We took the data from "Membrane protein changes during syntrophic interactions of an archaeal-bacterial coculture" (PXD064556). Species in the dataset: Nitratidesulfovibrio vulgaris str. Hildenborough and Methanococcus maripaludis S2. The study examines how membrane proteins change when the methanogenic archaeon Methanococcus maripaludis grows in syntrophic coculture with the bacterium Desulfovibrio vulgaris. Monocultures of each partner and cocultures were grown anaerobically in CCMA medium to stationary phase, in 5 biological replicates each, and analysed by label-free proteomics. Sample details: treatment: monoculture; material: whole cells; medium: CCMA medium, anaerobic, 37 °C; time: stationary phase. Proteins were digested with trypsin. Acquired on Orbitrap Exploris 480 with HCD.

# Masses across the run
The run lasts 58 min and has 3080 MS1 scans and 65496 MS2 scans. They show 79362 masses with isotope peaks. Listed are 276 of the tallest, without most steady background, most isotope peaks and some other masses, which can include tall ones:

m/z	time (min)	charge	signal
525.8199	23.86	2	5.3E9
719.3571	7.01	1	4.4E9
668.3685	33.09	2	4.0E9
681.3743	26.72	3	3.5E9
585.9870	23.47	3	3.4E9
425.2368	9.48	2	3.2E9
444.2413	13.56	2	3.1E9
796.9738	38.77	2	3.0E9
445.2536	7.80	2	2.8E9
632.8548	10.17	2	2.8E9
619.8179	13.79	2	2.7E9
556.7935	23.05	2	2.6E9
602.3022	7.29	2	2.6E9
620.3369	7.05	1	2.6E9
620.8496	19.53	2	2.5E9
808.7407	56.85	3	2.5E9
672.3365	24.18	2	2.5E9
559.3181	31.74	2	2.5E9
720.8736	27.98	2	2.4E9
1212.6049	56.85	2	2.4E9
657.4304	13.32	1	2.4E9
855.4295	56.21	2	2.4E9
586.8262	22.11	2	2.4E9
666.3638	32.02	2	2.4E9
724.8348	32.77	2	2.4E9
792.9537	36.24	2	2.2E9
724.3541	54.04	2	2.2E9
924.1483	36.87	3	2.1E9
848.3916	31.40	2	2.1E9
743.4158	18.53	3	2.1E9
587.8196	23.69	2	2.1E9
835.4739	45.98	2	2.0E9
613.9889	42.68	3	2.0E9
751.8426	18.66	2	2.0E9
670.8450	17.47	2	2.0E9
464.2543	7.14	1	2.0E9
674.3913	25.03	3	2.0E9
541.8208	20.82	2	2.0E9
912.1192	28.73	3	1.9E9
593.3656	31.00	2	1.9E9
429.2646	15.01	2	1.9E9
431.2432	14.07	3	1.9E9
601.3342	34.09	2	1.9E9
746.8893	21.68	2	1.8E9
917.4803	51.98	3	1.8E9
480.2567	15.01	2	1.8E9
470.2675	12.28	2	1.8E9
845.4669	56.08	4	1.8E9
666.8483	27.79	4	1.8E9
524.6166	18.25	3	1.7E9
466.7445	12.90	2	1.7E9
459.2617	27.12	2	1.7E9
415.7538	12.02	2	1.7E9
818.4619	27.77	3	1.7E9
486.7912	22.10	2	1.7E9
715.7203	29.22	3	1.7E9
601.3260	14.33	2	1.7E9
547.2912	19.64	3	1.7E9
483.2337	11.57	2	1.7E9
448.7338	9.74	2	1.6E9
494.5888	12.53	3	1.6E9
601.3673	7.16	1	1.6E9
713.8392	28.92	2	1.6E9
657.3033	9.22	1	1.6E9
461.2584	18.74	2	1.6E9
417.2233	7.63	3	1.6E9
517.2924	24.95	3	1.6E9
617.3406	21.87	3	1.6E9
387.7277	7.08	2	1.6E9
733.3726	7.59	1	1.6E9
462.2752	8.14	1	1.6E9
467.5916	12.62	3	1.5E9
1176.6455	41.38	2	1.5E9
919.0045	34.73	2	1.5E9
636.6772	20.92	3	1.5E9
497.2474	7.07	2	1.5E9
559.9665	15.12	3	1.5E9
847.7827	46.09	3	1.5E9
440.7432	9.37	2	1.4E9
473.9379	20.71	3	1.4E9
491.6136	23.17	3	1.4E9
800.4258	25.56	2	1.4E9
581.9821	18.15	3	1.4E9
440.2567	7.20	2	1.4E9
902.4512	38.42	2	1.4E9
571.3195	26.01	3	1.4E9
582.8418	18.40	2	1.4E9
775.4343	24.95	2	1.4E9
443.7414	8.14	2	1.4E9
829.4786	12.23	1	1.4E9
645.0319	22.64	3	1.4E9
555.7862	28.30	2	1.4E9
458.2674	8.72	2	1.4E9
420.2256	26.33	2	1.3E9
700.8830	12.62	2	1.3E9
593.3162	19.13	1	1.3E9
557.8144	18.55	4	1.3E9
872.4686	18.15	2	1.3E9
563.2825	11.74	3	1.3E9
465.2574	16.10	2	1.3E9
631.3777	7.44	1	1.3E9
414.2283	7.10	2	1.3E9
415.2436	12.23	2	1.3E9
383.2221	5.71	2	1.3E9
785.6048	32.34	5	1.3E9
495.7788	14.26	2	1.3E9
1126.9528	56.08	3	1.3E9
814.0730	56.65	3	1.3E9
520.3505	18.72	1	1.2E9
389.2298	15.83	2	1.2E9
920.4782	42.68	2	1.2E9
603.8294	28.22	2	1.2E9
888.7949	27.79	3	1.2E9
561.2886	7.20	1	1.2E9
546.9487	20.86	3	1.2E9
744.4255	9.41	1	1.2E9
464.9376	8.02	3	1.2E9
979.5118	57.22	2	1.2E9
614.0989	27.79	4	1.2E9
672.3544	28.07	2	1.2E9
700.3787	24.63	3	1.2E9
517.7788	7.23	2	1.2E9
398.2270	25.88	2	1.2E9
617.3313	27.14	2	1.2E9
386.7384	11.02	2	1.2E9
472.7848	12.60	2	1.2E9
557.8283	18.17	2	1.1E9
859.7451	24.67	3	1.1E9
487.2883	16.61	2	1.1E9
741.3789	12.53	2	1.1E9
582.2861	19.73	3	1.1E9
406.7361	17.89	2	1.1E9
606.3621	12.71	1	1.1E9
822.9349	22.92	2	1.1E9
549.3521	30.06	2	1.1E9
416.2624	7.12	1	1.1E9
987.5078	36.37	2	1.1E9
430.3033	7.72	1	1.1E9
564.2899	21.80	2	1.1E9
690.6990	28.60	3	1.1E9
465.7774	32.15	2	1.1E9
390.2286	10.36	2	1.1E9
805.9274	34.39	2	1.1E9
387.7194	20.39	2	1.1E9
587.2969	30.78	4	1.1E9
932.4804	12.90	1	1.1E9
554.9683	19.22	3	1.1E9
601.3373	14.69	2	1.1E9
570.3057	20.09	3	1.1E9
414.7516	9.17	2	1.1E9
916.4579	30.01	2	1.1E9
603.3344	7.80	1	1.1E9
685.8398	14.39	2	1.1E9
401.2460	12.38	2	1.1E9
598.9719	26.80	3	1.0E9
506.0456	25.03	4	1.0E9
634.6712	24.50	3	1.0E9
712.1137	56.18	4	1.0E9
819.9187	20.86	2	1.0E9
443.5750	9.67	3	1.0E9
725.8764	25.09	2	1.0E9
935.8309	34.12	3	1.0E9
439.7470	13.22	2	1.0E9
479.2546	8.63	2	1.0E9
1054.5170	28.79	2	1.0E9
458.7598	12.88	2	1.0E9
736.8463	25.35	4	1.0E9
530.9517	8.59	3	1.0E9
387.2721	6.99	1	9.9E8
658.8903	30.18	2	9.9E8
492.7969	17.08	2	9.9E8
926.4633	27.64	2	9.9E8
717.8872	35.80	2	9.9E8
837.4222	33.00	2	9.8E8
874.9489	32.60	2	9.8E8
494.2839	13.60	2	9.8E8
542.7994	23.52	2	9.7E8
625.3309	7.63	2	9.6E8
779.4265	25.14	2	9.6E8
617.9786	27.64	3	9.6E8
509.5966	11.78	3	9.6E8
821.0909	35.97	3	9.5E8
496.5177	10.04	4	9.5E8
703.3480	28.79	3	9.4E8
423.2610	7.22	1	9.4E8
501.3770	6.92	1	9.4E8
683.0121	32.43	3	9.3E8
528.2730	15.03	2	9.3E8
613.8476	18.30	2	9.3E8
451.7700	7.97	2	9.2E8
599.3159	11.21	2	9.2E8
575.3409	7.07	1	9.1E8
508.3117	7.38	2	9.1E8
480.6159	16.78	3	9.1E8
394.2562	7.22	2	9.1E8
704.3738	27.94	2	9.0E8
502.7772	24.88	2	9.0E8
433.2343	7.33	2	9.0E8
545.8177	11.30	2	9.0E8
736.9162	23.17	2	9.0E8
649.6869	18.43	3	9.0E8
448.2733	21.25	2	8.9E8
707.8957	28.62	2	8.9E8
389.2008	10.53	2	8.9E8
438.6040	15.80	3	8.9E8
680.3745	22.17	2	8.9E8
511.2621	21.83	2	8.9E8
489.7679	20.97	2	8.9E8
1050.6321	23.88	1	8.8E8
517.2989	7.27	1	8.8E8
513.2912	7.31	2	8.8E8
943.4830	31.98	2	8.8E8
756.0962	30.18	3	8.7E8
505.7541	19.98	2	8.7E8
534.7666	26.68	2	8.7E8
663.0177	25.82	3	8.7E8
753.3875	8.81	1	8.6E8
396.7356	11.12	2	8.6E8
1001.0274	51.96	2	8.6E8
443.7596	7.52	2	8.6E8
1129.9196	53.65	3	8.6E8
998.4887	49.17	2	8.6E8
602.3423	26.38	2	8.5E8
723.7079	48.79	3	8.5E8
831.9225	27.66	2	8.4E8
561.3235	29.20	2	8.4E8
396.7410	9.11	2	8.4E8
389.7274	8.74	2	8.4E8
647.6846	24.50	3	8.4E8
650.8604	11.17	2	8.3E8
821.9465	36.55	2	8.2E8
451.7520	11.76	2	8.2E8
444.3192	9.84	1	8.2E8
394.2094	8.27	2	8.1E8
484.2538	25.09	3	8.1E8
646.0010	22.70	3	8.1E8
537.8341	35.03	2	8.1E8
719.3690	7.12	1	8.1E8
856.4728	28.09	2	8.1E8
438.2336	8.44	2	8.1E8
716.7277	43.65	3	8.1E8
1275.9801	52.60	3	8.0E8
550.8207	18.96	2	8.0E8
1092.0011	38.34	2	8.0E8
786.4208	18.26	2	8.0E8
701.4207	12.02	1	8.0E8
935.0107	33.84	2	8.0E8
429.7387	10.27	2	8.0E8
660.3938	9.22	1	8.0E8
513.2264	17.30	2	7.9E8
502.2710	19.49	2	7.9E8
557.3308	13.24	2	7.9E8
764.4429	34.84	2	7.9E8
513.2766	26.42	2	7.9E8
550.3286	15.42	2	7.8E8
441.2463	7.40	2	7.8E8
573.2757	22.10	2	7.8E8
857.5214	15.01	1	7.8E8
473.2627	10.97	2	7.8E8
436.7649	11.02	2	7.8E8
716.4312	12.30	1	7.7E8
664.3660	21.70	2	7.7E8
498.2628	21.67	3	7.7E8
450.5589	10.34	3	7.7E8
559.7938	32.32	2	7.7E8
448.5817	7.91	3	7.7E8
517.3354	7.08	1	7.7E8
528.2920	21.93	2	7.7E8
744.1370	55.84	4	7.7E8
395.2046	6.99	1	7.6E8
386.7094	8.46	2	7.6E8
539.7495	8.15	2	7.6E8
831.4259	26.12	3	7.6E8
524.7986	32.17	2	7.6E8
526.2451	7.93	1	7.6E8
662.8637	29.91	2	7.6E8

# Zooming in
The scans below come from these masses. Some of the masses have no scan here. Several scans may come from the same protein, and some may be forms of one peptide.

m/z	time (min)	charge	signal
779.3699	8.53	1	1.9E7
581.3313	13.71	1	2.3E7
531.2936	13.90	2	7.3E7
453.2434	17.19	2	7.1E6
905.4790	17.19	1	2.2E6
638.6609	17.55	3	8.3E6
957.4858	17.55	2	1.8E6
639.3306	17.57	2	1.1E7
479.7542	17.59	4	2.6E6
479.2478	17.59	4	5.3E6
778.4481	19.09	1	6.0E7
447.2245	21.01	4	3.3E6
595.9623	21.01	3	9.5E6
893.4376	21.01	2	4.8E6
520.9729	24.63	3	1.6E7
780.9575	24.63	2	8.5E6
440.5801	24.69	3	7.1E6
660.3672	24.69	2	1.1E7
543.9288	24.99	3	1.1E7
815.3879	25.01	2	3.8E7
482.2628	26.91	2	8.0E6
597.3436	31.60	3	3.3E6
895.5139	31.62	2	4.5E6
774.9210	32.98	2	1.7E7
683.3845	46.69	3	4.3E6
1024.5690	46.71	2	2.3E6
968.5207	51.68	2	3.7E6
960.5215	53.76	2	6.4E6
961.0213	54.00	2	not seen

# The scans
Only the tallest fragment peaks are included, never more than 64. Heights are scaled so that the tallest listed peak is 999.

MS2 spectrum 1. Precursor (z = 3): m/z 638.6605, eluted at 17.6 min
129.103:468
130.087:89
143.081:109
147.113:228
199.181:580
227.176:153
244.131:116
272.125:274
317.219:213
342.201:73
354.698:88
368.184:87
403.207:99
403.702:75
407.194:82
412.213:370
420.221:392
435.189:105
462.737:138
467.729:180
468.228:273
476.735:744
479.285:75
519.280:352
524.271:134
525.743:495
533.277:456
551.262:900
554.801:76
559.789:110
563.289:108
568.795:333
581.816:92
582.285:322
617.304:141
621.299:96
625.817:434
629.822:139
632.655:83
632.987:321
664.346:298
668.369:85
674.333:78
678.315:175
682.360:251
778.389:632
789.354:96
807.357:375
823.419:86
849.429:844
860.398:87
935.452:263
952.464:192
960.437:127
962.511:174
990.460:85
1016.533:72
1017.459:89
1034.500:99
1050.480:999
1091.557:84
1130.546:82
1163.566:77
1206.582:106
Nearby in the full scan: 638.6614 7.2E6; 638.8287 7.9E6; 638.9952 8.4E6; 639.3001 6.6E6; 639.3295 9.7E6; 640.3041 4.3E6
Top hit: KRGHTQDEIANIMGTSR
P(correct): 0.99
What each peak is:
551.262 → y5
849.429 → y8
476.735 → b8²⁺
778.389 → y7
533.277 → b9²⁺
625.817 → b11²⁺
420.221 → y4
412.213 → b7²⁺
568.795 → b10²⁺
632.987 → p-NH3³⁺
664.346 → y6
682.360 → b12²⁺
952.464 → b8
467.729 → b8-H2O²⁺
962.511 → y9
617.304 → b11-NH3²⁺
524.271 → b9-H2O²⁺
559.789 → b10-H2O²⁺
1206.582 → y11
403.207 → b7-H2O²⁺
354.698 → b6²⁺
823.419 → b7
1091.557 → y10
632.655 → p-H2O³⁺
403.702 → b7-NH3²⁺
479.285 → b4
Likely interfering peptide: LIDKEDMDGLK/2 at m/z 638.83, with y1 147.113, b2 227.176, y3 317.219, b3 342.201, y5 563.289, y6 678.315, y7 807.357, y8 935.452, b8 960.437, b9 1017.459, y9 1050.480, b10 1130.546, y10 1163.566

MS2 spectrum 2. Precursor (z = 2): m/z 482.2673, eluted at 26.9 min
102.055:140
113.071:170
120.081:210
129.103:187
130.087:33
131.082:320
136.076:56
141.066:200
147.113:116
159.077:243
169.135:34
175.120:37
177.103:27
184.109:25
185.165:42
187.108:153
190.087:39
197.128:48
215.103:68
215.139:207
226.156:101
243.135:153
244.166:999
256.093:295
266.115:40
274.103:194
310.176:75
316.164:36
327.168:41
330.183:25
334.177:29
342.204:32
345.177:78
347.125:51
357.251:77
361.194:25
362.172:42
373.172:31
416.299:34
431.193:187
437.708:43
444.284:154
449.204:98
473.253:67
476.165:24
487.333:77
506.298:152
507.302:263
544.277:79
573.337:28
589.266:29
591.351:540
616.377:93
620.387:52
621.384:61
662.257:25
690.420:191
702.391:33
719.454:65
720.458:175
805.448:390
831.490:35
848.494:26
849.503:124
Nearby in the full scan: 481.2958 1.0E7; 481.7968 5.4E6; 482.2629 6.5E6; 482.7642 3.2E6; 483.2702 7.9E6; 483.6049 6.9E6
Top hit: GTDVFSIPK
P(correct): 0.90
What each peak is:
244.166 → y2
591.351 → y5
805.448 → y7
131.082 → a2
256.093 → b3-H2O
159.077 → b2
120.081 → Imm-F
141.066 → b2-H2O
274.103 → b3
690.420 → y6
129.103 → y1-H2O
444.284 → y4
187.108 → int. DV-CO
147.113 → y1
226.156 → y2-H2O
449.204 → int. DVFS
345.177 → a4
357.251 → y3
215.103 → int. DV
473.253 → p-H2O²⁺
362.172 → int. DVF
316.164 → int. VFS-H2O
130.087 → y1-NH3
373.172 → b4
589.266 → b6-H2O
334.177 → int. VFS
573.337 → y5-H2O

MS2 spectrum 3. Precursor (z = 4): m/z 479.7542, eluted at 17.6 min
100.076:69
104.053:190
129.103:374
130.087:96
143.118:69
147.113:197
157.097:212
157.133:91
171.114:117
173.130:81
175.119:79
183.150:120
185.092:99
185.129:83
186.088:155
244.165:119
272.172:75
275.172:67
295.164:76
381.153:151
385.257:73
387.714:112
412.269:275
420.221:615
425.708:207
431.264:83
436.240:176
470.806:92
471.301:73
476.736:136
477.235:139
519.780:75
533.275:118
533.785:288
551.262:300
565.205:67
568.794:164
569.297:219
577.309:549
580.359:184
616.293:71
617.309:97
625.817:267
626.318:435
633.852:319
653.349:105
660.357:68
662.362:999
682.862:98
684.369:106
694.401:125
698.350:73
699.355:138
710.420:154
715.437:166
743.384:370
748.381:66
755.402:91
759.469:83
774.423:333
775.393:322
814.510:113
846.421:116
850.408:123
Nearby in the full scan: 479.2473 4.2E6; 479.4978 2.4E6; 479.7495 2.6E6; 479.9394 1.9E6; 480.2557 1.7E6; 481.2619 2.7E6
Top hit: KRGHTQDEIANIMGTSR picked at isotope +2
P(correct): 0.45
Also possible: KRGHTQDEIAN[Deamidated]IMGTSR picked at isotope +1 (prob. 0.40)
What each peak is (best match):
420.221 → y4
626.318 → b11²⁺ iso1
551.262 → y5
625.817 → b11²⁺
569.297 → b10²⁺ iso1
104.053 → Imm-M
568.794 → b10²⁺
477.235 → b8²⁺ iso1
476.736 → b8²⁺
533.275 → b9²⁺
617.309 → b11-NH3²⁺
175.119 → y1

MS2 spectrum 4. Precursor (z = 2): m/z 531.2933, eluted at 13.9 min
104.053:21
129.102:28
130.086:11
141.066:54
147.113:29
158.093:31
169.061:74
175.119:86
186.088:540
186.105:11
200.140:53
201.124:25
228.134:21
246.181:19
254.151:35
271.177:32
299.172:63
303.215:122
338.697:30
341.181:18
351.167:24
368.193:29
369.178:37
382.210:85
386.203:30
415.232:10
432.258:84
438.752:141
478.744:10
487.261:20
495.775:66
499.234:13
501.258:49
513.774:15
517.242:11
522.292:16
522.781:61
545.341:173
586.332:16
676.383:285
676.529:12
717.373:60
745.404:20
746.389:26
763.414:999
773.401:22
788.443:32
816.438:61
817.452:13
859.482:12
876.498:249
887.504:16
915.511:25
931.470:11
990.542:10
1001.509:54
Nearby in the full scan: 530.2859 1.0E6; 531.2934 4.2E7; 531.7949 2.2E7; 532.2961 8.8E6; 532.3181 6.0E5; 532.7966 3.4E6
Top hit: ANISMIEKR
P(correct): 0.99
What each peak is:
763.414 → y6
186.088 → b2
676.383 → y5
876.498 → y7
545.341 → y4
438.752 → y7²⁺
303.215 → y2
175.119 → y1
382.210 → y6²⁺
432.258 → y3
169.061 → b2-NH3
495.775 → y8²⁺
299.172 → b3
522.781 → p-NH3²⁺
200.140 → int. NI-CO
369.178 → b4-NH3
271.177 → a3
158.093 → a2
338.697 → y5²⁺
386.203 → b4
368.193 → b4-H2O
746.389 → y6-NH3
201.124 → int. IS
104.053 → Imm-M
228.134 → int. NI
745.404 → y6-H2O
487.261 → y8-NH3²⁺
522.292 → p-H2O²⁺
499.234 → b5-H2O
517.242 → b5
990.542 → y8
415.232 → y3-NH3

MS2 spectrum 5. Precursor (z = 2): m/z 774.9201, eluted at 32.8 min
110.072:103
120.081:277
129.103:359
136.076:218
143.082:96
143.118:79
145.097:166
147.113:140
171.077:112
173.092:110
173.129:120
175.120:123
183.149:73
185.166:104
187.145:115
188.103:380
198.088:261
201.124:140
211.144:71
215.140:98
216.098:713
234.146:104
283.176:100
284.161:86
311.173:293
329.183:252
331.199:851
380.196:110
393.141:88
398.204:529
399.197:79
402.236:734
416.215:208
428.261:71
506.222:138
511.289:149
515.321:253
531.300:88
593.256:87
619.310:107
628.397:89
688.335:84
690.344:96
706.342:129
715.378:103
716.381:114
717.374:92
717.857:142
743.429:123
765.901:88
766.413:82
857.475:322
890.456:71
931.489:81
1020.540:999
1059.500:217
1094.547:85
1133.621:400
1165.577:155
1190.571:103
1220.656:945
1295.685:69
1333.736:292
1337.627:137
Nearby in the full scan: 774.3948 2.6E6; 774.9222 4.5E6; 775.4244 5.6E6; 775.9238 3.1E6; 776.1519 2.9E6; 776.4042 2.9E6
Top hit: NTLSIYNDIIAPSK
P(correct): 0.99
What each peak is:
1020.540 → y9
1220.656 → y11
331.199 → y3
402.236 → y4
216.098 → b2
398.204 → b4-H2O
1133.621 → y10
188.103 → a2
129.103 → y1-H2O
857.475 → y8
311.173 → b3-H2O
1333.736 → y12
198.088 → b2-H2O
515.321 → y5
329.183 → b3
136.076 → Imm-Y
416.215 → b4
511.289 → b5-H2O
147.113 → y1
201.124 → int. LS
506.222 → int. IYND
743.429 → y7
173.129 → int. LS-CO
187.145 → int. TL-CO
234.146 → y2
215.140 → int. TL
393.141 → int. YND
766.413 → p-NH3²⁺

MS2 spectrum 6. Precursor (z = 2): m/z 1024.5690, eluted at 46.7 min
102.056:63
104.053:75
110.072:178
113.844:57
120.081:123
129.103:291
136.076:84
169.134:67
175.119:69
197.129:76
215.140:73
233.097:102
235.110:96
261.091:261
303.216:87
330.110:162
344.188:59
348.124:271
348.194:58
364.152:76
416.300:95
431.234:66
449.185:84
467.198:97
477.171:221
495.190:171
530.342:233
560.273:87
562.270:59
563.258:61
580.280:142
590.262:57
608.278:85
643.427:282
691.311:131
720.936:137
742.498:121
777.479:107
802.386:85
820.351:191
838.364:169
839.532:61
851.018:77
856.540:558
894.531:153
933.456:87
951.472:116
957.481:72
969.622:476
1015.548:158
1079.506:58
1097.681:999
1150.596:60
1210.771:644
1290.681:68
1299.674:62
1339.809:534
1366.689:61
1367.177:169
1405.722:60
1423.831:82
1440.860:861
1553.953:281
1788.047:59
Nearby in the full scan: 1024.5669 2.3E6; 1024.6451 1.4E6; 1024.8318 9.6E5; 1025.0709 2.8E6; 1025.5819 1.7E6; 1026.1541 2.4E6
Top hit: MESFLTEIQINVLNLRK
P(correct): 0.99
What each peak is:
1097.681 → y9
1440.860 → y12
1210.771 → y10
856.540 → y7
1339.809 → y11
969.622 → y8
129.103 → y1-H2O
643.427 → y5
1553.953 → y13
348.124 → b3
261.091 → b2
530.342 → y4
820.351 → b7-H2O
495.190 → b4
838.364 → b7
330.110 → b3-H2O
1015.548 → p-H2O²⁺
894.531 → y15²⁺
580.280 → a5
720.936 → y12²⁺
691.311 → b6-H2O
120.081 → Imm-F
742.498 → y6
777.479 → y13²⁺
233.097 → a2
467.198 → a4
235.110 → int. SF
416.300 → y3
933.456 → b8-H2O
303.216 → y2
608.278 → b5
1423.831 → y12-NH3
851.018 → y14²⁺
197.129 → int. LT-H2O
364.152 → int. ESF
104.053 → Imm-M
215.140 → int. LT
102.056 → Imm-E
1405.722 → b12
1788.047 → y15
348.194 → int. SFL
1079.506 → b9
590.262 → b5-H2O

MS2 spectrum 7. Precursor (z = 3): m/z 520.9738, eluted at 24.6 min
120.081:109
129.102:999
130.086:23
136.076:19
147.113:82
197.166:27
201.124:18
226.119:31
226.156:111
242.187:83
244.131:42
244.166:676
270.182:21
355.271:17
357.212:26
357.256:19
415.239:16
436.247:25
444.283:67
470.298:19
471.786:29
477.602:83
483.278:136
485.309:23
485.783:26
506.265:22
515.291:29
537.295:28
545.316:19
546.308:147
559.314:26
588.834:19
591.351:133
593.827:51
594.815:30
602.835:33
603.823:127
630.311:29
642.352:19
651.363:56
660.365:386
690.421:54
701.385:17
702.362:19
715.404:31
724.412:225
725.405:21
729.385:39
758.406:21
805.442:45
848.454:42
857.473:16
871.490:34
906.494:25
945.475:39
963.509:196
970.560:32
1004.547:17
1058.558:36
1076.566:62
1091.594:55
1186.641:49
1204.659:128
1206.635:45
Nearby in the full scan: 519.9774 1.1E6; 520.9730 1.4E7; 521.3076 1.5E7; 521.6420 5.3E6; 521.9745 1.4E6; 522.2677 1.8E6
Against scan 2, this peptide measures about 597.38 Da heavier. Shared peaks include scan 2's y1, y2, y4, y5, y6 and y7. Shifted by that mass: that scan's b3 to 871.490 (b8 here), b4 to 970.560 (b9 here).
Top hit: IKIDKGTDVFSIPK
P(correct): 0.99
What each peak is:
129.102 → y1-H2O
244.166 → y2
660.365 → y12²⁺
724.412 → y13²⁺
963.509 → y9
546.308 → y10²⁺
483.278 → y13³⁺
591.351 → y5
1204.659 → b11
603.823 → y11²⁺
226.156 → y2-H2O
120.081 → Imm-F
242.187 → b2
147.113 → y1
444.283 → y4
651.363 → y12-H2O²⁺
690.421 → y6
593.827 → b11-H2O²⁺
1186.641 → b11-H2O
805.442 → y7
1206.635 → y11
244.131 → int. DK
871.490 → b8
602.835 → b11²⁺
970.560 → b9
715.404 → y13-H2O²⁺
594.815 → y11-H2O²⁺
485.783 → b9²⁺
559.314 → b10²⁺
357.212 → int. KID
436.247 → b8²⁺
906.494 → y8
130.086 → y1-NH3
485.309 → int. KIDK
470.298 → b4
201.124 → int. SI
355.271 → b3

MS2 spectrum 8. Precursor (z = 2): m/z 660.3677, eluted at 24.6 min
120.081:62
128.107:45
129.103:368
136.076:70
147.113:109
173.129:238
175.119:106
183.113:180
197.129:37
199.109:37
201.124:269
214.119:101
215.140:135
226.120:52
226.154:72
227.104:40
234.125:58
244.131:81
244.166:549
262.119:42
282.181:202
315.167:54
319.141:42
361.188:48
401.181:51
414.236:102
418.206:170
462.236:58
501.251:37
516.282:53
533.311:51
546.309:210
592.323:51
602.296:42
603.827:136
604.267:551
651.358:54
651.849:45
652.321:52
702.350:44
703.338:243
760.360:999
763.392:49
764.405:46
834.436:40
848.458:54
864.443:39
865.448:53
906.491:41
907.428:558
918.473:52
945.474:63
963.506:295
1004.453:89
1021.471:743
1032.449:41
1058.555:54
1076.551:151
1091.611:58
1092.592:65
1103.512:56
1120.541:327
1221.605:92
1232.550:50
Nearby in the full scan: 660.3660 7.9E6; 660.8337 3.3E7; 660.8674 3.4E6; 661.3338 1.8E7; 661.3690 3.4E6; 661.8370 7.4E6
Relative to scan 7, this peptide measures about 241.18 Da lighter. The peaks in common include that scan's y1, y2, y8, y9, y10²⁺ and y11²⁺.
Top hit: IDKGTDVFSIPK
P(correct): 0.99
What each peak is:
244.166 → y2
129.103 → y1-H2O
963.506 → y9
201.124 → a2
546.309 → y10²⁺
1076.551 → b10
603.827 → y11²⁺
147.113 → y1
414.236 → b4
226.154 → y2-H2O
945.474 → b9-H2O
120.081 → Imm-F
1091.611 → y10
651.358 → p-H2O²⁺
1058.555 → b10-H2O
651.849 → p-NH3²⁺
906.491 → y8
Likely interfering peptide: VTVNFGVGEAGDR/2 at m/z 660.83, with y1 175.119, y4 418.206, y6 604.267, y7 703.338, y8 760.360, y9 907.428, y10 1021.471, y11 1120.541

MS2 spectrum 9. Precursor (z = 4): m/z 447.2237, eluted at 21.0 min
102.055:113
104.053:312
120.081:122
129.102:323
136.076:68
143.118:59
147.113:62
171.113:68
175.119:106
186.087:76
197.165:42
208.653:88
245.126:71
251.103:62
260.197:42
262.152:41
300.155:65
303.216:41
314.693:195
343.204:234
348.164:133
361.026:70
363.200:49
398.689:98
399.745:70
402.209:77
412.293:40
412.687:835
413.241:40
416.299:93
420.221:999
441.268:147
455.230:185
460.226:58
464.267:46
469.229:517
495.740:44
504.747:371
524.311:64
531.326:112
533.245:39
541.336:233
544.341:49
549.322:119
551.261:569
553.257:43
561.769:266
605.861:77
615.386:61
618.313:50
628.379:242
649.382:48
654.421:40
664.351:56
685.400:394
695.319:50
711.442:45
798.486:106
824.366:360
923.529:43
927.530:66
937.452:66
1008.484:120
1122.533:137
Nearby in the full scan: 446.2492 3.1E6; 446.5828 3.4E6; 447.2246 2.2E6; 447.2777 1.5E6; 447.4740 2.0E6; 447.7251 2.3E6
Compared with scan 1, the neutral mass is about 128.09 Da lighter. The peaks in common include scan 1's y4, y5 and y6. Moved by the same mass, divided by the ion's charge: that scan's b7 to 695.319 (b6 here), b7²⁺ to 348.164 (b6²⁺ here), b8 to 824.366 (b7 here), b8²⁺ to 412.687 (b7²⁺ here), b9²⁺ to 469.229 (b8²⁺ here).
Top hit: RGHTQDEIANIMGTSR
P(correct): 0.99
What each peak is:
420.221 → y4
412.687 → b7²⁺
551.261 → y5
469.229 → b8²⁺
504.747 → b9²⁺
824.366 → b7
104.053 → Imm-M
561.769 → b10²⁺
1122.533 → b10
348.164 → b6²⁺
1008.484 → b9
102.055 → Imm-E
175.119 → y1
402.209 → y4-H2O
186.087 → int. AN
245.126 → y2-NH3
937.452 → b8
460.226 → b8-H2O²⁺
664.351 → y6
618.313 → b11²⁺
695.319 → b6
363.200 → y3
495.740 → b9-H2O²⁺
553.257 → b10-NH3²⁺
262.152 → y2
533.245 → y5-H2O
Likely interfering peptide: KLGIEIGPDLKR/3 at m/z 446.94, with y2 303.216, b4 412.293, y3 416.299, y4 531.326, b5 541.336, y5 628.379, b6 654.421, y6 685.400, b7 711.442, y7 798.486, y8 927.530

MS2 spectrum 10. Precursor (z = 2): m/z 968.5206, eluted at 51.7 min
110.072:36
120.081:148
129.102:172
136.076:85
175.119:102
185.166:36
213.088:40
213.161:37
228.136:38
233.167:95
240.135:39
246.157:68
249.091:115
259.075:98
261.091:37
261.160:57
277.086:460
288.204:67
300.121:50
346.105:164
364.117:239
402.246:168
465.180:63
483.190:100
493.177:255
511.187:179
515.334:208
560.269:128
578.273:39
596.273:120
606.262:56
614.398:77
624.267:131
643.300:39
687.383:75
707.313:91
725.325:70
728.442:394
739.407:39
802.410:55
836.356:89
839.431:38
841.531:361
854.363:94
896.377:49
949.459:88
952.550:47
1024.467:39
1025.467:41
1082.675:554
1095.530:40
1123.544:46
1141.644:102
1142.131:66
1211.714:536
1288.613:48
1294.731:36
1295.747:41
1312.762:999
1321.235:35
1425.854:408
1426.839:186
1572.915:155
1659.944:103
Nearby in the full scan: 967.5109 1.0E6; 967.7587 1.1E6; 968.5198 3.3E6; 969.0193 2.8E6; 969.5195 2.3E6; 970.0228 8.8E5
Top hit: M[Oxidation]ESFLTEIQINVLNLR
P(correct): 0.99
What each peak is:
1312.762 → y11
1082.675 → y9
1211.714 → y10
277.086 → b2
1425.854 → y12
728.442 → y6
841.531 → y7
493.177 → b4-H2O
364.117 → b3
515.334 → y4
511.187 → b4
402.246 → y3
346.105 → b3-H2O
1572.915 → y13
120.081 → Imm-F
624.267 → b5
596.273 → a5
249.091 → a2
1659.944 → y14
175.119 → y1
483.190 → a4
259.075 → b2-H2O
233.167 → int. FL-CO
854.363 → b7
707.313 → b6-H2O
836.356 → b7-H2O
614.398 → y5
725.325 → b6
288.204 → y2
261.160 → int. FL
606.262 → b5-H2O
300.121 → b3-CH4SO
952.550 → y8-NH3
1295.747 → y11-NH3
213.088 → b2-CH4SO
228.136 → int. IN
213.161 → int. VL
185.166 → int. VL-CO

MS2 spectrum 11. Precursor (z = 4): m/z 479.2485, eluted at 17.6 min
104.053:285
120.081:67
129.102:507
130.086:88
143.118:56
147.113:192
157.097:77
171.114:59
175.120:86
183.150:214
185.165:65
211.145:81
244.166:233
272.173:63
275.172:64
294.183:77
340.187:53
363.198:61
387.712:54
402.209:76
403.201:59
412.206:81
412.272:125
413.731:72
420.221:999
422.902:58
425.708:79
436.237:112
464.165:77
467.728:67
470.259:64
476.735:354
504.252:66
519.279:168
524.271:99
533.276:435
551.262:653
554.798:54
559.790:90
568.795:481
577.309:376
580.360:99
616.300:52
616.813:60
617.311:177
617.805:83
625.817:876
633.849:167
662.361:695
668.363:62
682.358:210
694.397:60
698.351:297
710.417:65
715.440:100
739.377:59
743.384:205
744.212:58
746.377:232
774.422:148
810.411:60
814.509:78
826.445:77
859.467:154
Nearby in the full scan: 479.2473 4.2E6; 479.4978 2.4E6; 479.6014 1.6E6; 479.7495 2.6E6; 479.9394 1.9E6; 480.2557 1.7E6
The same neutral mass as scan 1, at another charge and at about the same time. Shared peaks include that scan's b8²⁺, b9²⁺, b10²⁺, b11²⁺, b12²⁺, y4 and y5.
Top hit: KRGHTQDEIANIMGTSR
P(correct): 0.99
What each peak is:
420.221 → y4
625.817 → b11²⁺
551.262 → y5
568.795 → b10²⁺
533.276 → b9²⁺
476.735 → b8²⁺
104.053 → Imm-M
682.358 → b12²⁺
524.271 → b9-H2O²⁺
559.790 → b10-H2O²⁺
175.120 → y1
402.209 → y4-H2O
467.728 → b8-H2O²⁺
363.198 → y3
616.813 → b11-H2O²⁺
403.201 → int. IMGT

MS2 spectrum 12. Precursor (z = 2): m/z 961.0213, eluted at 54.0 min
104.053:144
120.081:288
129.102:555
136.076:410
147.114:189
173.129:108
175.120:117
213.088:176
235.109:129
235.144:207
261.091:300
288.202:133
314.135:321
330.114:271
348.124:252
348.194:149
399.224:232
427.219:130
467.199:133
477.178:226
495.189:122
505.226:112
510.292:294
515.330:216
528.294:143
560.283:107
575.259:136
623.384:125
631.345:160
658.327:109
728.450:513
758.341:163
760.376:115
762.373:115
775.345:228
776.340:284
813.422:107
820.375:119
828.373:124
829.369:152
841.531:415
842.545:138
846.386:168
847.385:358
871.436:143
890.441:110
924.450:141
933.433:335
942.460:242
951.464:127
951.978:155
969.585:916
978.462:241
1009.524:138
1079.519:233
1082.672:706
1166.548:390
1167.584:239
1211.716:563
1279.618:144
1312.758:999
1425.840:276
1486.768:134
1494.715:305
Top hit: MESFLTEIQINVLNLR picked at isotope +1
P(correct): 0.99
What each peak is:
1312.758 → y11
969.585 → y8
1082.672 → y9
1211.716 → y10
728.450 → y6
841.531 → y7
933.433 → b8-H2O
261.091 → b2
120.081 → Imm-F
1425.840 → y12
330.114 → b3-H2O
348.124 → b3
1079.519 → b9
477.178 → b4-H2O
515.330 → y4
348.194 → int. SFL
104.053 → Imm-M
288.202 → y2
467.199 → a4
235.109 → int. SF
951.464 → b8
495.189 → b4
175.120 → y1

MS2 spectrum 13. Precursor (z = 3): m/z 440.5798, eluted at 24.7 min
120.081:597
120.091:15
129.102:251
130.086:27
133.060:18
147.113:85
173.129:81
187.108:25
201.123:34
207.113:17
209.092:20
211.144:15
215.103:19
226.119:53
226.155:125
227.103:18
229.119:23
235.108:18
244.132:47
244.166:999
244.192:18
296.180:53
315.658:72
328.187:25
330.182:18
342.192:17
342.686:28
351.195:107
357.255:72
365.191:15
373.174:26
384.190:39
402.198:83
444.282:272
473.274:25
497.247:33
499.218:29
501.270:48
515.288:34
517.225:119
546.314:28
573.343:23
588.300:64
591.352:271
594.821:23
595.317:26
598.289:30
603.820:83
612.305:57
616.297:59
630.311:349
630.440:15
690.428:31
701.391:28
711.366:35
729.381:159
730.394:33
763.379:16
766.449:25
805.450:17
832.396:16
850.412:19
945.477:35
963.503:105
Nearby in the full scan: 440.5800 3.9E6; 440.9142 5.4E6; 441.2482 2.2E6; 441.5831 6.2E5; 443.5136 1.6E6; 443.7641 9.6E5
The same neutral mass as scan 8, at another charge and at about the same time. The peaks in common include scan 8's y1, y2, y9, y10²⁺ and y11²⁺.
Top hit: IDKGTDVFSIPK
P(correct): 0.99
What each peak is:
244.166 → y2
120.081 → Imm-F
630.311 → b6
444.282 → y4
591.352 → y5
129.102 → y1-H2O
729.381 → b7
226.155 → y2-H2O
963.503 → y9
147.113 → y1
603.820 → y11²⁺
402.198 → int. DKGT
315.658 → b6²⁺
357.255 → y3
612.305 → b6-H2O
296.180 → y5²⁺
244.132 → int. DK
945.477 → b9-H2O
711.366 → b7-H2O
515.288 → b5
201.123 → a2
690.428 → y6
546.314 → y10²⁺
130.086 → y1-NH3
595.317 → y11-NH3²⁺
373.174 → int. GTDV
187.108 → int. DV-CO
573.343 → y5-H2O
229.119 → b2
594.821 → y11-H2O²⁺
215.103 → int. DV
235.108 → int. FS
207.113 → int. FS-CO
805.450 → y7
211.144 → int. IP
365.191 → b7²⁺

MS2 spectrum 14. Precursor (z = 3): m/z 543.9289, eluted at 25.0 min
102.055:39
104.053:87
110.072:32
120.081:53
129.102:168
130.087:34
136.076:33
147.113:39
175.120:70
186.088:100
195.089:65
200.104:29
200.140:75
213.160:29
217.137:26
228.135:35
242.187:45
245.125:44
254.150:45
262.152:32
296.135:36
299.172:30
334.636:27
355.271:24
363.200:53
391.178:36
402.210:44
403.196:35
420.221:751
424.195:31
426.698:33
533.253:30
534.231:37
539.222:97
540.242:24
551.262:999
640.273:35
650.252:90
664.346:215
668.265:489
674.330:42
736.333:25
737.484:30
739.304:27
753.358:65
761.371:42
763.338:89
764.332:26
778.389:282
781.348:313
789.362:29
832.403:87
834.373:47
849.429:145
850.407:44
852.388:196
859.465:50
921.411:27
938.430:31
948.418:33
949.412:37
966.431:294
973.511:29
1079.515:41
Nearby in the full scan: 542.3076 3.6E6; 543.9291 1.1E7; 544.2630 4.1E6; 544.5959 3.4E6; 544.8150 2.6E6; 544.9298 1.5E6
Relative to scan 9, this peptide measures about 156.10 Da lighter. Recurring here: scan 9's y1, y2, y3, y4, y5 and y6. Moved by the same mass, divided by the ion's charge: that scan's b6 to 539.222 (b5 here), b7 to 668.265 (b6 here), b7²⁺ to 334.636 (b6²⁺ here), b8 to 781.348 (b7 here), b8²⁺ to 391.178 (b7²⁺ here).
Top hit: GHTQDEIANIMGTSR
P(correct): 0.99
What each peak is:
551.262 → y5
420.221 → y4
668.265 → b6
781.348 → b7
966.431 → b9
778.389 → y7
664.346 → y6
852.388 → b8
849.429 → y8
186.088 → int. AN
539.222 → b5
650.252 → b6-H2O
763.338 → b7-H2O
104.053 → Imm-M
832.403 → y8-NH3
200.140 → int. NI-CO
175.120 → y1
195.089 → b2
753.358 → a7
363.200 → y3
834.373 → b8-H2O
402.210 → y4-H2O
245.125 → y2-NH3
1079.515 → b10
102.055 → Imm-E
949.412 → b9-NH3
534.231 → y5-NH3
296.135 → b3
391.178 → b7²⁺
640.273 → a6
403.196 → y4-NH3
228.135 → int. NI
426.698 → b8²⁺
948.418 → b9-H2O
110.072 → Imm-H
262.152 → y2
424.195 → b4
938.430 → a9
299.172 → int. IAN
533.253 → y5-H2O
334.636 → b6²⁺

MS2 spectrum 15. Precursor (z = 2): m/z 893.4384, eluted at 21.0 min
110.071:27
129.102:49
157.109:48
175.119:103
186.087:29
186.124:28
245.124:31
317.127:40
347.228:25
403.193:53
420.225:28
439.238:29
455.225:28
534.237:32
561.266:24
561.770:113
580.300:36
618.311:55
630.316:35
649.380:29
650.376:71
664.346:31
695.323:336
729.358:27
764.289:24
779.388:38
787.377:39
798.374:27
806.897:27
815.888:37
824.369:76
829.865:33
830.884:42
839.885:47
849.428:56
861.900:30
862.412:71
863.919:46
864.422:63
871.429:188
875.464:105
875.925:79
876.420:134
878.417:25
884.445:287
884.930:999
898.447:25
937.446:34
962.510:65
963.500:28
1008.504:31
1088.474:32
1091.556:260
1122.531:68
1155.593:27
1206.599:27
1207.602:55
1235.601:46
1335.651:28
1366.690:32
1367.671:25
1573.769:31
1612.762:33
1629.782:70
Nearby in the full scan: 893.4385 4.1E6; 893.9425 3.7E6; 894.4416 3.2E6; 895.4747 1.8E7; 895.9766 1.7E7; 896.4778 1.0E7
Same neutral mass as scan 9, at another charge and at about the same time. The peaks in common include scan 9's b8, b9, b10, b10²⁺, b11²⁺, y1, y4 and y6.
Top hit: RGHTQDEIANIMGTSR
P(correct): 0.99
What each peak is:
884.930 → p-NH3²⁺
695.323 → b6
884.445 → p-H2O²⁺
1091.556 → y10
561.770 → b10²⁺
175.119 → y1
824.369 → b7
1629.782 → y15
1122.531 → b10
962.510 → y9
849.428 → y8
618.311 → b11²⁺
403.193 → y4-NH3
157.109 → y1-H2O
1235.601 → b11
580.300 → b5
937.446 → b8
1612.762 → y15-NH3
534.237 → y5-NH3
245.124 → y2-NH3
664.346 → y6
1008.504 → b9
186.087 → int. AN
420.225 → y4
110.071 → Imm-H
1206.599 → y11

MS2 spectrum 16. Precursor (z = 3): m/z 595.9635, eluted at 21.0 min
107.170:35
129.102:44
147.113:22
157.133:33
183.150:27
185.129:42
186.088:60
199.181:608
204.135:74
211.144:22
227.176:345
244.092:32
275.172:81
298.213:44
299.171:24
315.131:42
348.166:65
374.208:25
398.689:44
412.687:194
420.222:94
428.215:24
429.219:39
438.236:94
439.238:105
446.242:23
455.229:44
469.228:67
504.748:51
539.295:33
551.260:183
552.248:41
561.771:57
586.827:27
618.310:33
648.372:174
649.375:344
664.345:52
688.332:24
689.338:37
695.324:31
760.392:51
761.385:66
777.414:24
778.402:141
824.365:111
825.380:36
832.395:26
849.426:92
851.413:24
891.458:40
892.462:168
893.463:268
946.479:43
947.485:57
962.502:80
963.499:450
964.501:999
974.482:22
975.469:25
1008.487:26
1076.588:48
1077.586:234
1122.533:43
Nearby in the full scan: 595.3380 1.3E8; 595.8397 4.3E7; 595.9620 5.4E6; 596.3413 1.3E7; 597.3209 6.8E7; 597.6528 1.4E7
The same neutral mass as scan 9, at another charge and at about the same time. Shared peaks include scan 9's b9, b9²⁺, b10, b10²⁺, b11²⁺, y4, y5 and y6.
Top hit: RGHTQDEIANIMGTSR
P(correct): 0.90
What each peak is:
412.687 → b7²⁺
551.260 → y5
824.365 → b7
420.222 → y4
849.426 → y8
962.502 → y9
469.228 → b8²⁺
348.166 → b6²⁺
561.771 → b10²⁺
664.345 → y6
504.748 → b9²⁺
1122.533 → b10
618.310 → b11²⁺
695.324 → b6
832.395 → y8-NH3
1008.487 → b9
428.215 → int. EIAN
299.171 → int. IAN
Likely interfering peptide: ILANEPIYAGK/2 at m/z 594.84, with y1 147.113, y2 204.135, b2 227.176, y3 275.172, b3 298.213, y4 438.236, y6 648.372, y7 777.414, y8 891.458

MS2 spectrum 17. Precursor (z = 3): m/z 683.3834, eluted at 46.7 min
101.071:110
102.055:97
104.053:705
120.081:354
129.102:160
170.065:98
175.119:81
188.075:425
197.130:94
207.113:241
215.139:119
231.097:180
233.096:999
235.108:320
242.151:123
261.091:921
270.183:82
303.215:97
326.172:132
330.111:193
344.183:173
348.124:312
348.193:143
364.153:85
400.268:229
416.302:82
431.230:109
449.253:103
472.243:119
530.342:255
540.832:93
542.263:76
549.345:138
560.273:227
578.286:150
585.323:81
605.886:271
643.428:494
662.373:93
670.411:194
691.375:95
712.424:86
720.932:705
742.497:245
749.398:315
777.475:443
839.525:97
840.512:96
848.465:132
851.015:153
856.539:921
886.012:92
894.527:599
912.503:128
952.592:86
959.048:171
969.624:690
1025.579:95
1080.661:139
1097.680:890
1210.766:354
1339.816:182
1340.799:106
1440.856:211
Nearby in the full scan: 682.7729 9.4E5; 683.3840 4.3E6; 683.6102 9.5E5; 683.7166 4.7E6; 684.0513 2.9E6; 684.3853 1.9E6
The same neutral mass as scan 6, at another charge and at about the same time. Recurring here: scan 6's y9, y10, y11, y12, y12²⁺, y13²⁺, y14²⁺ and y15²⁺.
Top hit: MESFLTEIQINVLNLRK
P(correct): 0.99
What each peak is:
233.096 → a2
856.539 → y7
261.091 → b2
1097.680 → y9
104.053 → Imm-M
720.932 → y12²⁺
969.624 → y8
894.527 → y15²⁺
643.428 → y5
777.475 → y13²⁺
1210.766 → y10
120.081 → Imm-F
235.108 → int. SF
348.124 → b3
605.886 → y10²⁺
530.342 → y4
742.497 → y6
207.113 → int. SF-CO
1440.856 → y12
670.411 → y11²⁺
330.111 → b3-H2O
1339.816 → y11
231.097 → int. TE
344.183 → int. LTE
959.048 → y16²⁺
129.102 → y1-H2O
851.015 → y14²⁺
348.193 → int. SFL
1080.661 → y9-NH3
549.345 → y9²⁺
326.172 → int. LTE-H2O
242.151 → int. IQ
215.139 → int. LT
472.243 → int. TEIQ
101.071 → Imm-Q
102.055 → Imm-E
303.215 → y2
197.130 → int. LT-H2O
540.832 → y9-NH3²⁺
886.012 → y15-NH3²⁺
712.424 → y12-NH3²⁺
952.592 → y8-NH3
364.153 → int. ESF
416.302 → y3

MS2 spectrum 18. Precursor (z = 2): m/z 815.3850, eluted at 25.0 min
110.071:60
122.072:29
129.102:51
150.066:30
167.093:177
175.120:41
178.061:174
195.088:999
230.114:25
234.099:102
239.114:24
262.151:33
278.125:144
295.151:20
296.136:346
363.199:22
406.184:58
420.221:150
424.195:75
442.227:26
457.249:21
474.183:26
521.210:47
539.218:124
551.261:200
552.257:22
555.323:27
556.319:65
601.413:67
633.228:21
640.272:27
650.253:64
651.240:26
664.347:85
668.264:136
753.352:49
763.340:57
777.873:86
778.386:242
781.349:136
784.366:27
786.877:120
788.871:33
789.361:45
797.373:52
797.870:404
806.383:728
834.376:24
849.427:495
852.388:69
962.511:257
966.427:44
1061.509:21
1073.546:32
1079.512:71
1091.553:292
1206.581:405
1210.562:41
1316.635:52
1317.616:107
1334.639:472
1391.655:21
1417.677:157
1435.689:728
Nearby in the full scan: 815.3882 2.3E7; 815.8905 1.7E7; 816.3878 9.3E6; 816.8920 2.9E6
The same neutral mass as scan 14, at another charge and at about the same time. Recurring here: that scan's y1, y2, y3, y4, y5, y6, y7 and y8.
Top hit: GHTQDEIANIMGTSR
P(correct): 0.99
What each peak is:
195.088 → b2
806.383 → p-H2O²⁺
1435.689 → y13
849.427 → y8
1334.639 → y12
1206.581 → y11
296.136 → b3
1091.553 → y10
962.511 → y9
778.386 → y7
551.261 → y5
167.093 → a2
1417.677 → y13-H2O
420.221 → y4
278.125 → b3-H2O
668.264 → b6
781.349 → b7
539.218 → b5
786.877 → y14²⁺
1317.616 → y12-NH3
777.873 → y14-H2O²⁺
664.347 → y6
424.195 → b4
1079.512 → b10
852.388 → b8
650.253 → b6-H2O
110.071 → Imm-H
406.184 → b4-H2O
763.340 → b7-H2O
1316.635 → y12-H2O
753.352 → a7
521.210 → b5-H2O
966.427 → b9
175.120 → y1
1210.562 → b11
262.151 → y2
1073.546 → y10-H2O
640.272 → a6
651.240 → b6-NH3
474.183 → int. TQDE
230.114 → int. TQ
239.114 → int. HT
834.376 → b8-H2O
363.199 → y3
1061.509 → b10-H2O

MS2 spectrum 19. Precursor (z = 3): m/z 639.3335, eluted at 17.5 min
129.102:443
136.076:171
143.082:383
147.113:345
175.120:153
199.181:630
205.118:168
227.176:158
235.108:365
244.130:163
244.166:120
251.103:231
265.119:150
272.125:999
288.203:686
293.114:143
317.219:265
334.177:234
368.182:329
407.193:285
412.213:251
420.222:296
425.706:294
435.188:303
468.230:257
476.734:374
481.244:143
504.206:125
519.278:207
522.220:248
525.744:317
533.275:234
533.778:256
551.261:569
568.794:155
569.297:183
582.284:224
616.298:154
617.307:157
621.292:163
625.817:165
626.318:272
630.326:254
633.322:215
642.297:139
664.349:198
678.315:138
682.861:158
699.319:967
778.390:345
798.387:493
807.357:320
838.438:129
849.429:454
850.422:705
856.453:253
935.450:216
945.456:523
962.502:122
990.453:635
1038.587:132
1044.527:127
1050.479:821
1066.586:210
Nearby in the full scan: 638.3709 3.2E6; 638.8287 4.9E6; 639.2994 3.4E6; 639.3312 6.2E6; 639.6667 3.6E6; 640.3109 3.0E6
Top hit: KRGHTQDEIANIMGTSR picked at isotope +2
P(correct): 0.99
What each peak is:
551.261 → y5
849.429 → y8
476.734 → b8²⁺
778.390 → y7
420.222 → y4
626.318 → b11²⁺ iso1
533.778 → b9²⁺ iso1
412.213 → b7²⁺
533.275 → b9²⁺
664.349 → y6
569.297 → b10²⁺ iso1
625.817 → b11²⁺
617.307 → b11-NH3²⁺
568.794 → b10²⁺
175.120 → y1
962.502 → y9

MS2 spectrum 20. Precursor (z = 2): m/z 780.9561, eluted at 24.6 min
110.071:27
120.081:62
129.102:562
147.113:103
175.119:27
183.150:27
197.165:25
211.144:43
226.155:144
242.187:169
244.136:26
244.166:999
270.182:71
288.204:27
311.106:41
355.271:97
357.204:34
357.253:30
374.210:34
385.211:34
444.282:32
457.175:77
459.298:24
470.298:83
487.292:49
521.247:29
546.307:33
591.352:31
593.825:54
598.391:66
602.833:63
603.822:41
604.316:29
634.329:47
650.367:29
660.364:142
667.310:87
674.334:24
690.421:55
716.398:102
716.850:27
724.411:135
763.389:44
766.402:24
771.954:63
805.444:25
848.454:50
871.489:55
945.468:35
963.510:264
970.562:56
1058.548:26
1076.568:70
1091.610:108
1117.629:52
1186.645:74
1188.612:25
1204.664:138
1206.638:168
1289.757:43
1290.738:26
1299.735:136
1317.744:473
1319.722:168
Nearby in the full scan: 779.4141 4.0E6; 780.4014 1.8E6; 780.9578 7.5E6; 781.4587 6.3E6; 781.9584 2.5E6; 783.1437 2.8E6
Same neutral mass as scan 7, in a different charge state and at about the same time. Shared peaks include that scan's y6, y7, y9, y10²⁺, y11, y11²⁺, y12²⁺ and y13²⁺.
Top hit: IKIDKGTDVFSIPK
P(correct): 0.99
What each peak is:
244.166 → y2
129.102 → y1-H2O
1317.744 → b12
963.510 → y9
242.187 → b2
1206.638 → y11
1319.722 → y12
226.155 → y2-H2O
660.364 → y12²⁺
1204.664 → b11
1299.735 → b12-H2O
724.411 → y13²⁺
1091.610 → y10
147.113 → y1
355.271 → b3
470.298 → b4
1186.645 → b11-H2O
598.391 → b5
602.833 → b11²⁺
771.954 → p-H2O²⁺
120.081 → Imm-F
970.562 → b9
690.421 → y6
871.489 → b8
593.825 → b11-H2O²⁺
1117.629 → b10
211.144 → int. IP
603.822 → y11²⁺
546.307 → y10²⁺
444.282 → y4
591.352 → y5
357.253 → y3
650.367 → b12-H2O²⁺
183.150 → int. IP-CO
805.444 → y7

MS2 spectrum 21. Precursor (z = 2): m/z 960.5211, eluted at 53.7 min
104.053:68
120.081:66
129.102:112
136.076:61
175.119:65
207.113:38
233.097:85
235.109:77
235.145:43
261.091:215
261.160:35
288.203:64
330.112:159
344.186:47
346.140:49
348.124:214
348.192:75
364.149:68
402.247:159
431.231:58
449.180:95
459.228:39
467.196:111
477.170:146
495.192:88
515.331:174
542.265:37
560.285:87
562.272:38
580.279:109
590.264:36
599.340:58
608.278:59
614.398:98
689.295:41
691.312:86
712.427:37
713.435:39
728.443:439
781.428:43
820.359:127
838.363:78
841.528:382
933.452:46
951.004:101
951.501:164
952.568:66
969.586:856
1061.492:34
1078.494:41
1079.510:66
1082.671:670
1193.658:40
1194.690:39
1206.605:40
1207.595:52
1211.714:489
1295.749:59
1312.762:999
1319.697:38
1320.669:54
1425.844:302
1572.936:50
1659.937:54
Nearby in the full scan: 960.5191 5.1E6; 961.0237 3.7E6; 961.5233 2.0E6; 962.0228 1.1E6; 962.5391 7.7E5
Compared with scan 10, the neutral mass is about 16.00 Da lighter. Recurring here: scan 10's y5, y6, y7, y9, y10, y11, y12 and y14. Shifted by that mass: that scan's b2 to 261.091, b3 to 348.124, b4 to 495.192, b5 to 608.278, b7 to 838.363.
Top hit: MESFLTEIQINVLNLR
P(correct): 0.99
What each peak is:
1312.762 → y11
969.586 → y8
1082.671 → y9
1211.714 → y10
728.443 → y6
841.528 → y7
1425.844 → y12
261.091 → b2
348.124 → b3
515.331 → y4
402.247 → y3
330.112 → b3-H2O
820.359 → b7-H2O
467.196 → a4
580.279 → a5
614.398 → y5
495.192 → b4
691.312 → b6-H2O
233.097 → a2
838.363 → b7
235.109 → int. SF
348.192 → int. SFL
104.053 → Imm-M
364.149 → int. ESF
952.568 → y8-NH3
120.081 → Imm-F
1079.510 → b9
175.119 → y1
288.203 → y2
608.278 → b5
1659.937 → y14
346.140 → int. ESF-H2O
1194.690 → y10-NH3
207.113 → int. SF-CO
590.264 → b5-H2O
261.160 → int. FL
1061.492 → b9-H2O

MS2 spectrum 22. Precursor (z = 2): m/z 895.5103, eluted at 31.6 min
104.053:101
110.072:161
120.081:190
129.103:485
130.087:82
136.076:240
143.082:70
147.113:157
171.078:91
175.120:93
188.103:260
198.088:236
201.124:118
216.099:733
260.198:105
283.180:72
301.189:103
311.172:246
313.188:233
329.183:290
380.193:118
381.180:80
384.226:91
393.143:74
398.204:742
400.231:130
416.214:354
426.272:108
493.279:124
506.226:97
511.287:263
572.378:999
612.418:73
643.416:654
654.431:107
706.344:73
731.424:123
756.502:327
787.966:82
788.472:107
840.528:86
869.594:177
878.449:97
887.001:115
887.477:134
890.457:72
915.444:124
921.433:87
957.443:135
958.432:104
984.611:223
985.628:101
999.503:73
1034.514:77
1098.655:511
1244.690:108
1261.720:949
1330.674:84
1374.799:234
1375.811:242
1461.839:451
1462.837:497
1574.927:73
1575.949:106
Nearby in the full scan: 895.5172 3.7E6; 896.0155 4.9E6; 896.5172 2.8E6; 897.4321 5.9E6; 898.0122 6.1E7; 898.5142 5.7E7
Relative to scan 5, the neutral mass is about 241.18 Da heavier. The peaks in common include scan 5's b2, b3, b4 and y1. Shifted by that mass: that scan's y3 to 572.378 (y5 here), y4 to 643.416 (y6 here), y5 to 756.502 (y7 here), y7 to 984.611 (y9 here), y8 to 1098.655 (y10 here).
Top hit: NTLSIYNDIIAPSKIK
P(correct): 0.99
What each peak is:
572.378 → y5
1261.720 → y11
398.204 → b4-H2O
216.099 → b2
643.416 → y6
1098.655 → y10
1462.837 → y13 iso1
129.103 → y1-H2O
1461.839 → y13
416.214 → b4
756.502 → y7
329.183 → b3
511.287 → b5-H2O
188.103 → a2
311.172 → b3-H2O
1375.811 → y12 iso1
136.076 → Imm-Y
198.088 → b2-H2O
1374.799 → y12
313.188 → int. PSK
984.611 → y9
869.594 → y8
147.113 → y1
731.424 → y13²⁺
201.124 → int. LS
887.001 → p-NH3²⁺
426.272 → int. PSKI
1244.690 → y11-NH3
788.472 → y14²⁺ iso1
260.198 → y2
301.189 → a3
506.226 → int. IYND
384.226 → int. APSK
921.433 → b8
130.087 → y1-NH3
787.966 → y14²⁺
1034.514 → b9
393.143 → int. YND
1574.927 → y14

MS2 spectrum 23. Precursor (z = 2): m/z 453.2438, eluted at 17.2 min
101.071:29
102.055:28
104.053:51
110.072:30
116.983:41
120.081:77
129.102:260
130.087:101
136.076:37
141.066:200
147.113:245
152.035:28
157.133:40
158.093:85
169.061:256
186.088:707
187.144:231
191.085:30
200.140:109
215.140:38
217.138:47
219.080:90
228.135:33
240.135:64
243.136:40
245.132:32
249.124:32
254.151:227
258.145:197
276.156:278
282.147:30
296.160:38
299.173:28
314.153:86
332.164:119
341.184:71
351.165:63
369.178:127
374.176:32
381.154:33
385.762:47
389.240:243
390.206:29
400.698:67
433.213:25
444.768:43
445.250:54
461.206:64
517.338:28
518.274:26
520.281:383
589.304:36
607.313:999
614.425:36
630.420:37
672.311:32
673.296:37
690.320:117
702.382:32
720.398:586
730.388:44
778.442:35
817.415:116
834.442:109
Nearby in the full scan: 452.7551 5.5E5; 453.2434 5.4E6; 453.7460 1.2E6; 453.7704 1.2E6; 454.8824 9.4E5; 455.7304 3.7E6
Compared with scan 4, the neutral mass is about 156.10 Da lighter. Recurring here: that scan's b2 and b3. Moved by the same mass: that scan's y2 to 147.113 (y1 here), y3 to 276.156 (y2 here), y4 to 389.240 (y3 here), y5 to 520.281 (y4 here), y6 to 607.313 (y5 here).
Top hit: ANISMIEK
P(correct): 0.99
What each peak is:
607.313 → y5
186.088 → b2
720.398 → y6
520.281 → y4
276.156 → y2
129.102 → y1-H2O
169.061 → b2-NH3
147.113 → y1
389.240 → y3
258.145 → y2-H2O
369.178 → b4-NH3
332.164 → int. ISM
817.415 → y7-NH3
200.140 → int. NI-CO
834.442 → y7
130.087 → y1-NH3
219.080 → int. SM
314.153 → int. ISM-H2O
158.093 → a2
461.206 → int. SMIE
445.250 → int. ISMI
104.053 → Imm-M
217.138 → int. MI-CO
243.136 → int. IE
215.140 → int. IE-CO
589.304 → y5-H2O
228.135 → int. NI
245.132 → int. MI
702.382 → y6-H2O
374.176 → int. MIE
282.147 → b3-NH3
191.085 → int. SM-CO
102.055 → Imm-E
299.173 → b3

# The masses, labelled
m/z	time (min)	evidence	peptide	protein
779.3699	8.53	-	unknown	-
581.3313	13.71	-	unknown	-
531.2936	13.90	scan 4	ANISMIEKR	MMP0086
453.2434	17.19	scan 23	ANISMIEK	MMP0086
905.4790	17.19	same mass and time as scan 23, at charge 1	ANISMIEK	MMP0086
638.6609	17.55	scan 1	KRGHTQDEIANIMGTSR	MMP0086
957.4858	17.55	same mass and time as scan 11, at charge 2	KRGHTQDEIANIMGTSR	MMP0086
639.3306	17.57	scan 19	KRGHTQDEIANIMGTSR picked at isotope +2	MMP0086
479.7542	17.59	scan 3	KRGHTQDEIANIMGTSR picked at isotope +2 (uncertain)	MMP0086
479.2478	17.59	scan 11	KRGHTQDEIANIMGTSR	MMP0086
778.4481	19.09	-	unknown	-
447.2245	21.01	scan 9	RGHTQDEIANIMGTSR	MMP0086
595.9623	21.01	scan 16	RGHTQDEIANIMGTSR	MMP0086
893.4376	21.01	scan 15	RGHTQDEIANIMGTSR	MMP0086
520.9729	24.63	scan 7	IKIDKGTDVFSIPK	MMP0086
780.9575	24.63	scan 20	IKIDKGTDVFSIPK	MMP0086
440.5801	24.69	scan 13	IDKGTDVFSIPK	MMP0086
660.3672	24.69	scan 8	IDKGTDVFSIPK	MMP0086
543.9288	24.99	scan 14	GHTQDEIANIMGTSR	MMP0086
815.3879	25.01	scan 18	GHTQDEIANIMGTSR	MMP0086
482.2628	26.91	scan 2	GTDVFSIPK	MMP0086
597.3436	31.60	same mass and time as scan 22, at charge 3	NTLSIYNDIIAPSKIK	MMP0086
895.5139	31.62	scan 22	NTLSIYNDIIAPSKIK	MMP0086
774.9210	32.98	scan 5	NTLSIYNDIIAPSK	MMP0086
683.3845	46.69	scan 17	MESFLTEIQINVLNLRK	MMP0086
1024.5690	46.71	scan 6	MESFLTEIQINVLNLRK	MMP0086
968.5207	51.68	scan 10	M[Oxidation]ESFLTEIQINVLNLR	MMP0086
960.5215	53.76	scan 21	MESFLTEIQINVLNLR	MMP0086
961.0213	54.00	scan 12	MESFLTEIQINVLNLR picked at isotope +1	MMP0086

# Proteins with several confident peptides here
- Scans 1, 2, 3, 4, 5, 6, 7, 8, 9, 10, 11, 12, 13, 14, 15, 16, 17, 18, 19, 20, 21, 22 and 23: 12 peptides of Putative transcriptional regulatory protein MMP0086 (MMP0086, Q6M132). These scans cover residues 1-42 and 52-79 of its 149 residues.